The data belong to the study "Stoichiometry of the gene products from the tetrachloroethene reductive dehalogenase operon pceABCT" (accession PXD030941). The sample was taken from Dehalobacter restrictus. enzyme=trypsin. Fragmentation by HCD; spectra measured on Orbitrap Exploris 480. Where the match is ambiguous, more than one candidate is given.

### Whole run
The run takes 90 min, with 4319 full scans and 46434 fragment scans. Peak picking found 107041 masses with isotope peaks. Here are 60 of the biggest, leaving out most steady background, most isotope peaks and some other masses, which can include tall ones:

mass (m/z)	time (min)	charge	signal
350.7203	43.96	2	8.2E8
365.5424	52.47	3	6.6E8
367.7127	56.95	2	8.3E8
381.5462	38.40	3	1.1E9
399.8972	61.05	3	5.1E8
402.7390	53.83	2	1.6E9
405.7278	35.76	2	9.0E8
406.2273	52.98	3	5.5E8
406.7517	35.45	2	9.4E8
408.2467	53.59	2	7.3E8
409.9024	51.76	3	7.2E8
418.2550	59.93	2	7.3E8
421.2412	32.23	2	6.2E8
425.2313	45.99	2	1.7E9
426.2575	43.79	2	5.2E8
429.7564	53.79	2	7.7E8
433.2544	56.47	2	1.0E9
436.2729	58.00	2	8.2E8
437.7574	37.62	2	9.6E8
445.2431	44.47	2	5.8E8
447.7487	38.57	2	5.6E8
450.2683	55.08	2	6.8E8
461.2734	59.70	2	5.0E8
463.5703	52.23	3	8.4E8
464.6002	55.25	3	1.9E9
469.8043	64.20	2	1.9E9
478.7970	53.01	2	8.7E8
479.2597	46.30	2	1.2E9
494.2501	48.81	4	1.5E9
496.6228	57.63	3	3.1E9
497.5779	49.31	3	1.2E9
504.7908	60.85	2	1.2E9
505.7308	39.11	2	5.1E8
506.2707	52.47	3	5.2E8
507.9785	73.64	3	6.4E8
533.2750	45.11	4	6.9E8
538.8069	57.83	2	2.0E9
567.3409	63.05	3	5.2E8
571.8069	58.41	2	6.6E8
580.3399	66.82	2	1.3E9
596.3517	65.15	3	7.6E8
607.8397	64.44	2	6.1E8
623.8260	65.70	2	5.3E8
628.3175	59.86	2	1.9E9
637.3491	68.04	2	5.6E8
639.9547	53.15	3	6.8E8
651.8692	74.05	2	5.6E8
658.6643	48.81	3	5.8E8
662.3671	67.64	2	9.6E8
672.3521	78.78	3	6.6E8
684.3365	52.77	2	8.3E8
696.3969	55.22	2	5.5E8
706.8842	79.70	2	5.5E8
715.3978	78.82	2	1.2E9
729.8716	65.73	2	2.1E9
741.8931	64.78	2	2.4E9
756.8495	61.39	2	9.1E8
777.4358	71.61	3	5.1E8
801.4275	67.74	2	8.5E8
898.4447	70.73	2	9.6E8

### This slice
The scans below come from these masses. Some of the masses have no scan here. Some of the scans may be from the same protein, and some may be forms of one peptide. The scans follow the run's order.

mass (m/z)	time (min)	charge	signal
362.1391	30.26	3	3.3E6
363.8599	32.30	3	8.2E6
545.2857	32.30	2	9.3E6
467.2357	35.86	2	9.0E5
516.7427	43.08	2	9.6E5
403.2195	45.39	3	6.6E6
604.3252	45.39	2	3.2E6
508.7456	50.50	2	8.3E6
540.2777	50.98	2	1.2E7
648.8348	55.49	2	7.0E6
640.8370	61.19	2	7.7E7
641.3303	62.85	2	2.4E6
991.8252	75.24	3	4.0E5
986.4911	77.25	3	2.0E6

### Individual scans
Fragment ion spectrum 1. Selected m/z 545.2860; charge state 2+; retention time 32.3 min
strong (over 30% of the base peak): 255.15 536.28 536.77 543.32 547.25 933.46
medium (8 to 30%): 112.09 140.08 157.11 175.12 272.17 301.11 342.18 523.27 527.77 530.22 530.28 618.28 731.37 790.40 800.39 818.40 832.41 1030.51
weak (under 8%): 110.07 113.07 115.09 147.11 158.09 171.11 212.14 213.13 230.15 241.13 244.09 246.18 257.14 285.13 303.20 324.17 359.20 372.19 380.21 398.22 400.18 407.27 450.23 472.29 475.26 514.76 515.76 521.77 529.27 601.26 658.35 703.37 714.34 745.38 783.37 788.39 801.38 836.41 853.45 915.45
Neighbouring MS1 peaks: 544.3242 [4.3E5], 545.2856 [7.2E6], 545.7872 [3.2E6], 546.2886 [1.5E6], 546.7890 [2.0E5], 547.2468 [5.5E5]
Proposed sequence: RTSSDALSPR
Match confidence: confident, 99%
Protein: Branched-chain-amino-acid aminotransferase (ilvE, A0A857DHK8)
Peak assignments: 536.77 [precursor-NH3++], 543.32 [y5], 547.25 [b5], 536.28 [precursor-H2O++], 255.15 [y2-NH3], 933.46 [y9], 818.40 [b8], 175.12 [y1], 731.37 [b7], 618.28 [b6], 832.41 [y8], 530.22 [b5-NH3], 272.17 [y2], 800.39 [b8-H2O], 157.11 [y1-H2O], 790.40 [a8], 342.18 [y3-NH3], 112.09 [immonium R-NH3], 745.38 [y7], 703.37 [a7], 915.45 [b9], 158.09 [y1-NH3], 359.20 [y3], 241.13 [b2-NH3], 601.26 [b6-NH3], 472.29 [y4], 714.34 [b7-NH3], 658.35 [y6]

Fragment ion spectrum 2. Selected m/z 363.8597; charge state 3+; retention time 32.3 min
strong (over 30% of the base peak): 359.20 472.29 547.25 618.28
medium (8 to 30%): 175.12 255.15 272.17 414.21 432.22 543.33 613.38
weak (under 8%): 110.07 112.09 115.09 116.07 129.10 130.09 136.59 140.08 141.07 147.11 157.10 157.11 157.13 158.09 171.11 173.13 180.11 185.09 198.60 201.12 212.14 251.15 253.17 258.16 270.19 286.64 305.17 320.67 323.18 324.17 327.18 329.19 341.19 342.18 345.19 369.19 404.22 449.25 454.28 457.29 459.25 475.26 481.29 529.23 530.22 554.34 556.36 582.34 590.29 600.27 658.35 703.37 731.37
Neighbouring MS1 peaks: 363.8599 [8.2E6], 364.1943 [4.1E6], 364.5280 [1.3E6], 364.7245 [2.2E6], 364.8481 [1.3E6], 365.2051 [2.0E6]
Same neutral mass as scan 1, in a different charge state and at about the same time. Recurring here: that scan's b6, b7, y1, y2, y3, y4, y5 and y6.
Proposed sequence: RTSSDALSPR
Match confidence: confident, 99%
Protein: Branched-chain-amino-acid aminotransferase (ilvE, A0A857DHK8)
Peak assignments: 547.25 [b5], 359.20 [y3], 618.28 [b6], 472.29 [y4], 175.12 [y1], 272.17 [y2], 543.33 [y5], 255.15 [y2-NH3], 414.21 [b4-H2O], 432.22 [b4], 345.19 [b3], 600.27 [b6-H2O], 454.28 [y4-H2O], 590.29 [a6], 530.22 [b5-NH3], 404.22 [a4], 529.23 [b5-H2O], 320.67 [y6-H2O++], 112.09 [immonium R-NH3], 342.18 [y3-NH3], 158.09 [y1-NH3], 731.37 [b7], 703.37 [a7], 173.13 [internal LS-CO], 201.12 [internal LS], 258.16 [b2], 157.10 [internal SP-CO], 136.59 [y2++], 327.18 [b3-H2O], 180.11 [y3++], 341.19 [y3-H2O], 157.11 [y1-H2O], 658.35 [y6], 185.09 [internal SP]

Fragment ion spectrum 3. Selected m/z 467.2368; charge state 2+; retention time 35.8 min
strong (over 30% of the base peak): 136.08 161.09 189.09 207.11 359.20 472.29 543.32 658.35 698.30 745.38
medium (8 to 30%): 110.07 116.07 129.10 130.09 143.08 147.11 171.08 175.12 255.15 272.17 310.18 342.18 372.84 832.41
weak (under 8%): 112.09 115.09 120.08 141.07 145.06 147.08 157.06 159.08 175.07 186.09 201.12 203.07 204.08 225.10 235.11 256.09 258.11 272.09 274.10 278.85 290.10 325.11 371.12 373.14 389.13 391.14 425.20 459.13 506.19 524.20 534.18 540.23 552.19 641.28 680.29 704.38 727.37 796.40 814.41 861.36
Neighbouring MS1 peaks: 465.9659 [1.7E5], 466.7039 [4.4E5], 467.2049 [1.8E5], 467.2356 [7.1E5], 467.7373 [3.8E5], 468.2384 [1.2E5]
Compared with scan 2, the neutral mass is about 156.10 Da lighter. Shared peaks include scan 2's y1, y2, y3, y4, y5 and y6. Shifted by that mass: that scan's b3 to 189.09 (b2 here), b5 to 391.14 (b4 here).
Proposed sequence: TSSDALSPR
Match confidence: confident, 99%
Protein: Branched-chain-amino-acid aminotransferase (ilvE, A0A857DHK8)
Peak assignments: 745.38 [y7], 543.32 [y5], 161.09 [a2], 472.29 [y4], 658.35 [y6], 359.20 [y3], 189.09 [b2], 832.41 [y8], 175.12 [y1], 171.08 [b2-H2O], 255.15 [y2-NH3], 272.17 [y2], 342.18 [y3-NH3], 175.07 [internal SS], 256.09 [internal SDA-H2O], 203.07 [internal SD], 274.10 [internal SDA], 258.11 [b3-H2O], 814.41 [y8-H2O], 727.37 [y7-H2O], 290.10 [internal SSD], 157.06 [internal SS-H2O], 272.09 [internal SSD-H2O], 201.12 [internal LS], 112.09 [immonium R-NH3], 147.08 [internal SS-CO], 391.14 [b4], 373.14 [b4-H2O]
Probably mixed in: AYGTDDYK [z=2] - 147.11 [y1], 235.11 [b2], 310.18 [y2], 425.20 [y3], 540.23 [y4], 641.28 [y5], 698.30 [y6], 861.36 [y7]

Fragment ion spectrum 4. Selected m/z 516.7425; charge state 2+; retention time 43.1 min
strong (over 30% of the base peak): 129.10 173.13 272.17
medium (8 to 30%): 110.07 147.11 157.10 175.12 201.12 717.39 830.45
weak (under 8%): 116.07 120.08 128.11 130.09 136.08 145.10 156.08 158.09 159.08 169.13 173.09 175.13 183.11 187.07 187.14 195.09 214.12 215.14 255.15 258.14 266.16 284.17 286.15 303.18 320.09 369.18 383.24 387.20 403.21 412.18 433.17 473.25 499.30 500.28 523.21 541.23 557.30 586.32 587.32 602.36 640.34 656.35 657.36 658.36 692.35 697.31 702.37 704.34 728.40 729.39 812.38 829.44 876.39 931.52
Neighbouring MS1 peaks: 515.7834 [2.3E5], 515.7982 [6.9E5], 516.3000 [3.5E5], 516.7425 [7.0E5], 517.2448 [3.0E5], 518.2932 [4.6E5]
Proposed sequence: GVGDM(ox)GLDPR
Match confidence: confident, 99%
Protein: Branched-chain-amino-acid aminotransferase (ilvE, A0A857DHK8)
Peak assignments: 272.17 [y2], 129.10 [a2], 175.12 [y1], 157.10 [b2], 812.38 [y8-CH4SO], 876.39 [y8], 557.30 [y5], 320.09 [internal GDM(ox)], 640.34 [y6-CH4SO], 433.17 [internal DM(ox)GL], 387.20 [y3], 255.15 [y2-NH3], 500.28 [y4], 704.34 [y6], 158.09 [y1-NH3], 214.12 [b3], 697.31 [b8-CH4SO], 412.18 [b5-CH4SO]

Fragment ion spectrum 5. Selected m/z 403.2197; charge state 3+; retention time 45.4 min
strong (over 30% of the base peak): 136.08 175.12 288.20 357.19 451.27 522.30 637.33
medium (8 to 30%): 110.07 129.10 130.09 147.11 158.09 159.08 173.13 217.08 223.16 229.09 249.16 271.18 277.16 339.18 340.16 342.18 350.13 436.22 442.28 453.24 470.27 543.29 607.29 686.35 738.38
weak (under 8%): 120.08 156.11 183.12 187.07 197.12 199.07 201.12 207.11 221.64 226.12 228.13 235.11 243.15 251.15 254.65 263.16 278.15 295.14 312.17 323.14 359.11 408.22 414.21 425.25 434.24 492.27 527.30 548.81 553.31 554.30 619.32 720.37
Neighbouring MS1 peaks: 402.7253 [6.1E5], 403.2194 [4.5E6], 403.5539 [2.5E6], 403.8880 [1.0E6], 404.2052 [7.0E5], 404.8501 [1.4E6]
Proposed sequence: KNNLTDAYIR
Match confidence: confident, 99%
Protein: Branched-chain-amino-acid aminotransferase (ilvE, A0A857DHK8)
Peak assignments: 637.33 [y5], 451.27 [y3], 522.30 [y4], 175.12 [y1], 136.08 [immonium Y], 288.20 [y2], 357.19 [b3], 470.27 [b4], 340.16 [b3-NH3], 453.24 [b4-NH3], 686.35 [b6], 271.18 [y2-NH3], 158.09 [y1-NH3], 277.16 [b5-H2O++], 159.08 [internal DA-CO], 229.09 [internal NN], 442.28 [a4], 738.38 [y6], 339.18 [b3-H2O], 217.08 [internal TD], 350.13 [internal DAY], 342.18 [internal NNL], 207.11 [internal AY-CO], 434.24 [y3-NH3], 619.32 [y5-H2O], 226.12 [b2-NH3], 720.37 [y6-H2O], 243.15 [b2], 235.11 [internal AY], 553.31 [b5-H2O], 199.07 [internal TD-H2O], 228.13 [internal NL], 187.07 [internal DA]

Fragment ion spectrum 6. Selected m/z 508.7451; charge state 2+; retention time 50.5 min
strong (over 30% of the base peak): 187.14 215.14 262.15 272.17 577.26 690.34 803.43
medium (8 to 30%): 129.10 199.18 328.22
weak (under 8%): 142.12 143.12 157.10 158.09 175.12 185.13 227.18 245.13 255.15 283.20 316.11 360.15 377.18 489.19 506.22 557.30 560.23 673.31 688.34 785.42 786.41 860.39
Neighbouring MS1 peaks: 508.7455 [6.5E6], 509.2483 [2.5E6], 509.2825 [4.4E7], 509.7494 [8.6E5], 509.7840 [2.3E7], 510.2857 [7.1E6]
Relative to scan 4, this peptide measures about 15.99 Da lighter. Recurring here: that scan's b2, y1, y2 and y5. Moved by the same mass: that scan's y6 to 688.34, y8 to 860.39.
Proposed sequence: GVGDMGLDPR
Match confidence: confident, 99%
Protein: Branched-chain-amino-acid aminotransferase (ilvE, A0A857DHK8)
Peak assignments: 272.17 [y2], 129.10 [a2], 175.12 [y1], 157.10 [b2], 860.39 [y8], 557.30 [y5], 688.34 [y6], 158.09 [y1-NH3], 255.15 [y2-NH3]
Probably mixed in: TILIAEDSR [z=2] - 215.14 [b2], 262.15 [y2], 328.22 [b3], 377.18 [y3], 506.22 [y4], 577.26 [y5], 690.34 [y6], 803.43 [y7]

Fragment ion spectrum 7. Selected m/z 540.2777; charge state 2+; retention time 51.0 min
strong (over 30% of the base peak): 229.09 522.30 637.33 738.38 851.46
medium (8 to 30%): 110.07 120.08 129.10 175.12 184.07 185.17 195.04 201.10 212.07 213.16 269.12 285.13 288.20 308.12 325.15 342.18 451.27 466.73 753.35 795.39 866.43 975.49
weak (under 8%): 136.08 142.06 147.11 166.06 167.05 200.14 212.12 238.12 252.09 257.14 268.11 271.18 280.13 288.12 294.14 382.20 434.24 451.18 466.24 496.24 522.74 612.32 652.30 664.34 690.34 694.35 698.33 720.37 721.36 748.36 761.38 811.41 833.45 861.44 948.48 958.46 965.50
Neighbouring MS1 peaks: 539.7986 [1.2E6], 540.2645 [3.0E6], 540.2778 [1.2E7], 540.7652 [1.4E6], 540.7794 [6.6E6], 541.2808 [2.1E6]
Against scan 5, the neutral mass is about 128.10 Da lighter. Recurring here: scan 5's y1, y2, y3, y4, y5 and y6. Shifted by that mass: that scan's b3 to 229.09 (b2 here), b4 to 342.18 (b3 here).
Proposed sequence: NNLTDAYIR
Match confidence: confident, 99%
Protein: Branched-chain-amino-acid aminotransferase (ilvE, A0A857DHK8)
Peak assignments: 738.38 [y6], 522.30 [y4], 229.09 [b2], 637.33 [y5], 851.46 [y7], 212.07 [b2-NH3], 175.12 [y1], 451.27 [y3], 342.18 [b3], 325.15 [b3-NH3], 201.10 [a2], 288.20 [y2], 271.18 [y2-NH3], 720.37 [y6-H2O], 451.18 [internal TDAY], 965.50 [y8], 948.48 [y8-NH3], 434.24 [y3-NH3], 136.08 [immonium Y], 288.12 [internal TDA], 721.36 [y6-NH3], 833.45 [y7-H2O]

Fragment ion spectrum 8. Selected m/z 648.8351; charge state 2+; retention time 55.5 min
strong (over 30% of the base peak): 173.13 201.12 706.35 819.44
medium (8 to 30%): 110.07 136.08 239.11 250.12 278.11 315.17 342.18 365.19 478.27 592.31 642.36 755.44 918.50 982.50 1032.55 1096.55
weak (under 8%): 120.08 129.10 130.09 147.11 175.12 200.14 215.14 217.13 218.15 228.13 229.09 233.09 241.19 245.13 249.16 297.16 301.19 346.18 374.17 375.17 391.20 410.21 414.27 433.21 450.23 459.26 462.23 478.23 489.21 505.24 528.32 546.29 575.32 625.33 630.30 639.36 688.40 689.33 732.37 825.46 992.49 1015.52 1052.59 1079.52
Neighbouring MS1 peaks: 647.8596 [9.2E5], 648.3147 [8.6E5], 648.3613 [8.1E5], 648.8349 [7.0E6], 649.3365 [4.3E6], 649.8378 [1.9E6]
Proposed sequence: SLNYLNNIM(ox)AK
Match confidence: confident, 99%
Protein: Branched-chain-amino-acid aminotransferase (ilvE, A0A857DHK8)
Peak assignments: 173.13 [a2], 706.35 [y6], 819.44 [y7], 201.12 [b2], 250.12 [internal NY-CO], 315.17 [b3], 755.44 [y7-CH4SO], 642.36 [y6-CH4SO], 365.19 [y3], 982.50 [y8], 918.50 [y8-CH4SO], 1032.55 [y9-CH4SO], 136.08 [immonium Y], 1096.55 [y9], 592.31 [y5], 278.11 [internal NY], 478.27 [y4], 342.18 [internal LNN], 228.13 [internal LN], 391.20 [internal LNY], 218.15 [y2], 129.10 [y1-H2O], 147.11 [y1], 301.19 [y3-CH4SO], 478.23 [b4], 1015.52 [b9-CH4SO], 528.32 [y5-CH4SO], 450.23 [a4], 689.33 [y6-NH3], 229.09 [internal NN], 1079.52 [b9], 414.27 [y4-CH4SO], 130.09 [y1-NH3], 489.21 [internal NNIM(ox)], 200.14 [y2-H2O], 505.24 [internal NYLN], 375.17 [internal NIM(ox)], 297.16 [b3-H2O]
Probably mixed in: ELGGLHIIGTER [z=2] - 175.12 [y1], 462.23 [y4], 688.40 [y6], 825.46 [y7], 1052.59 [y10]

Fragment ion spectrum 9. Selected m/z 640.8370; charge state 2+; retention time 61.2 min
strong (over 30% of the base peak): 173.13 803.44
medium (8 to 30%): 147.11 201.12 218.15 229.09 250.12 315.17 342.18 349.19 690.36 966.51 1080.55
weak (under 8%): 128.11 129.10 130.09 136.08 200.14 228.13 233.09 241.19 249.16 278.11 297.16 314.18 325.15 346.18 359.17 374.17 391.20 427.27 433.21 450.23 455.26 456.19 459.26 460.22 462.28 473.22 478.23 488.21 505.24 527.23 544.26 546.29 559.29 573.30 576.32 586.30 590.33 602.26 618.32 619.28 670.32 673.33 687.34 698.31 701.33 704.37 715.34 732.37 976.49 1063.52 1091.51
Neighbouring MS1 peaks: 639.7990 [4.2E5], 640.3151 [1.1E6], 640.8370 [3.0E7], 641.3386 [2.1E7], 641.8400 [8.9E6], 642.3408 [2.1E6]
Compared with scan 8, this peptide measures about 16.00 Da lighter. Recurring here: that scan's b2, b3, b4, y1 and y2. Shifted by that mass: that scan's b9 to 1063.52, y3 to 349.19, y4 to 462.28, y5 to 576.32, y6 to 690.36.
Proposed sequence: SLNYLNNIMAK
Match confidence: confident, 99%
Protein: Branched-chain-amino-acid aminotransferase (ilvE, A0A857DHK8)
Peak assignments: 173.13 [a2], 803.44 [y7], 201.12 [b2], 690.36 [y6], 250.12 [internal NY-CO], 349.19 [y3], 342.18 [internal LNN], 315.17 [b3], 966.51 [y8], 1080.55 [y9], 218.15 [y2], 147.11 [y1], 229.09 [internal NN], 228.13 [internal LN], 576.32 [y5], 136.08 [immonium Y], 391.20 [internal LNY], 278.11 [internal NY], 462.28 [y4], 1063.52 [b9], 129.10 [y1-H2O], 505.24 [internal NYLN], 130.09 [y1-NH3], 478.23 [b4], 200.14 [y2-H2O], 455.26 [internal LNNI], 673.33 [y6-NH3], 473.22 [internal NNIM], 450.23 [a4], 460.22 [b4-H2O], 687.34 [b6-H2O], 297.16 [b3-H2O], 573.30 [b5-H2O], 559.29 [y5-NH3], 359.17 [internal NIM]

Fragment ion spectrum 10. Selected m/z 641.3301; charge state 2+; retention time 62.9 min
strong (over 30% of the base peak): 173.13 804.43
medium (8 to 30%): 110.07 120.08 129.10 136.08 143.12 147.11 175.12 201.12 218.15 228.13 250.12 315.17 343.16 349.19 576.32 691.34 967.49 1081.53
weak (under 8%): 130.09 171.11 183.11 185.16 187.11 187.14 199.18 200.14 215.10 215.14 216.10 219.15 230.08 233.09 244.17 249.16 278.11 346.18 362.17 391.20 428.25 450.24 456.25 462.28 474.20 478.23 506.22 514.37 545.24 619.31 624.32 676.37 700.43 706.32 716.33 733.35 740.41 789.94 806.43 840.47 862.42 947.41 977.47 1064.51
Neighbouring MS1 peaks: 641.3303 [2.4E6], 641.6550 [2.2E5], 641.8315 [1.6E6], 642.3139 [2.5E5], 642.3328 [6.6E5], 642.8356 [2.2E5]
Against scan 9, the neutral mass is about 0.99 Da heavier. Shared peaks include that scan's b2, b3, b4, y1, y2, y3, y4 and y5. Shifted by that mass: that scan's b9 to 1064.51, y6 to 691.34, y7 to 804.43, y8 to 967.49, y9 to 1081.53.
Proposed sequence: SLNYLN(deam)NIMAK
Match confidence: fairly confident, 95%
Protein: Branched-chain-amino-acid aminotransferase (ilvE, A0A857DHK8)
Peak assignments: 173.13 [a2], 804.43 [y7], 201.12 [b2], 691.34 [y6], 136.08 [immonium Y], 250.12 [internal NY-CO], 129.10 [y1-H2O], 349.19 [y3], 967.49 [y8], 1081.53 [y9], 315.17 [b3], 147.11 [y1], 218.15 [y2], 343.16 [internal LN(deam)N], 576.32 [y5], 228.13 [internal LN], 130.09 [y1-NH3], 200.14 [y2-H2O], 278.11 [internal NY], 1064.51 [b9], 230.08 [internal N(deam)N], 462.28 [y4], 506.22 [internal NYLN(deam)], 391.20 [internal LNY], 183.11 [b2-H2O], 478.23 [b4], 456.25 [internal LN(deam)NI], 474.20 [internal N(deam)NIM], 346.18 [y6++], 450.24 [a4]

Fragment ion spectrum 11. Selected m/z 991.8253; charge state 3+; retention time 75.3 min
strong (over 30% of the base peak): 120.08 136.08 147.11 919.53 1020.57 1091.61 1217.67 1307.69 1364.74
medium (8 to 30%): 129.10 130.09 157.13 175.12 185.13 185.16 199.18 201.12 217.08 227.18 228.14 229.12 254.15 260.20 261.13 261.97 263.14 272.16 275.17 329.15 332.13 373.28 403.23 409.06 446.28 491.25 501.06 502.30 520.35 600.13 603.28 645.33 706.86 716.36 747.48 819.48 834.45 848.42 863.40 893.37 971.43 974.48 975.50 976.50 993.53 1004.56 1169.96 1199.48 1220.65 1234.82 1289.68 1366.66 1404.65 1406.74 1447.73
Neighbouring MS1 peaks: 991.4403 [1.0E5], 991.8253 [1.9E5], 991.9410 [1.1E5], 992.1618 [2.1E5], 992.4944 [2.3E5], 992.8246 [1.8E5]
Proposed sequence: ASLMEALM(ox)LNQEGYVSEATGDNIFIIK
Match confidence: confident, 99%
Protein: Branched-chain-amino-acid aminotransferase (ilvE, A0A857DHK8)
Peak assignments: 136.08 [immonium Y], 147.11 [y1], 120.08 [immonium F], 1307.69 [y12], 919.53 [y8], 1020.57 [y9], 1091.61 [y10], 260.20 [y2], 254.15 [b3-H2O], 863.40 [b8], 129.10 [y1-H2O], 373.28 [y3], 520.35 [y4], 217.08 [internal SE], 228.14 [internal LN], 716.36 [b7], 185.13 [internal AL], 130.09 [y1-NH3], 1220.65 [y11], 263.14 [internal YV], 199.18 [internal II-CO], 261.13 [internal LM(ox)], 201.12 [internal SL], 1289.68 [y12-H2O], 976.50 [b9], 272.16 [b3], 603.28 [b6], 747.48 [y6], 157.13 [internal AL-CO], 1404.65 [b13], 1406.74 [y13], 227.18 [internal II], 332.13 [internal MEA]

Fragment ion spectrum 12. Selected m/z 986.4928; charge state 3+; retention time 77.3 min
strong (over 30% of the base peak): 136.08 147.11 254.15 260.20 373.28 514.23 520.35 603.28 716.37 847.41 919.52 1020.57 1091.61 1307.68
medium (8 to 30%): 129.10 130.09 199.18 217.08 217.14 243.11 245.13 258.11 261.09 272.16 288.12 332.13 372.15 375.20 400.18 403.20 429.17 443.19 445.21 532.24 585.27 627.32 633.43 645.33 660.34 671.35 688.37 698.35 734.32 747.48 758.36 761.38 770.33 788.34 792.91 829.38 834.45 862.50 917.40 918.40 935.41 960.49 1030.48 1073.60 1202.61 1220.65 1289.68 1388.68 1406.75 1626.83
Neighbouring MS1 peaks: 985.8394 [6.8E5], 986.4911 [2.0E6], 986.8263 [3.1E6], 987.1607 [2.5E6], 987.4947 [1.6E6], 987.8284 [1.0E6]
Against scan 11, this peptide measures about 16.00 Da lighter. The peaks in common include that scan's y4, y6, y8, y9, y10, y11, y12 and y13. Shifted by that mass: that scan's b8 to 847.41, b9 to 960.49.
Proposed sequence: ASLMEALMLNQEGYVSEATGDNIFIIK
Match confidence: confident, 99%
Protein: Branched-chain-amino-acid aminotransferase (ilvE, A0A857DHK8)
Peak assignments: 136.08 [immonium Y], 1307.68 [y12], 919.52 [y8], 1020.57 [y9], 1091.61 [y10], 147.11 [y1], 260.20 [y2], 520.35 [y4], 716.37 [b7], 254.15 [b3-H2O], 603.28 [b6], 847.41 [b8], 514.23 [b5-H2O], 373.28 [y3], 1220.65 [y11], 130.09 [y1-NH3], 217.08 [internal SE], 698.35 [b7-H2O], 532.24 [b5], 272.16 [b3], 747.48 [y6], 332.13 [internal MEA], 585.27 [b6-H2O], 1406.75 [y13], 129.10 [y1-H2O], 862.50 [y7], 445.21 [internal LMEA], 243.11 [internal NQ], 960.49 [b9], 1289.68 [y12-H2O], 288.12 [internal SEA], 261.09 [internal ME], 403.20 [b4], 245.13 [internal LM], 375.20 [a4], 372.15 [internal NQE], 429.17 [internal NQEG], 1626.83 [y15], 258.11 [internal QE], 217.14 [internal LM-CO], 633.43 [y5], 1073.60 [y10-H2O], 688.37 [a7], 400.18 [internal GDNI]

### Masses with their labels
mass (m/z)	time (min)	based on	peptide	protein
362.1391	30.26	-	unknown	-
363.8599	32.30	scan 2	RTSSDALSPR	ilvE
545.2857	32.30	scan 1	RTSSDALSPR	ilvE
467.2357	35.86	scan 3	TSSDALSPR	ilvE
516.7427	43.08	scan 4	GVGDM(ox)GLDPR	ilvE
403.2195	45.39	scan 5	KNNLTDAYIR	ilvE
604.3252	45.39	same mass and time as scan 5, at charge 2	KNNLTDAYIR	ilvE
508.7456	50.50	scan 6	GVGDMGLDPR	ilvE
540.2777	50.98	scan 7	NNLTDAYIR	ilvE
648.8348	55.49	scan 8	SLNYLNNIM(ox)AK	ilvE
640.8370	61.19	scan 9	SLNYLNNIMAK	ilvE
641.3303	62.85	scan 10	SLNYLN(deam)NIMAK	ilvE
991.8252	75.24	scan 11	ASLMEALM(ox)LNQEGYVSEATGDNIFIIK	ilvE
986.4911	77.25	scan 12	ASLMEALMLNQEGYVSEATGDNIFIIK	ilvE

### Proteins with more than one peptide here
- Scans 1, 2, 3, 4, 5, 6, 7, 8, 9, 10, 11 and 12: 7 peptides of Branched-chain-amino-acid aminotransferase (ilvE, A0A857DHK8). These scans cover residues 79-88, 94-103, 138-147, 150-160 and 166-192 of its 288 residues.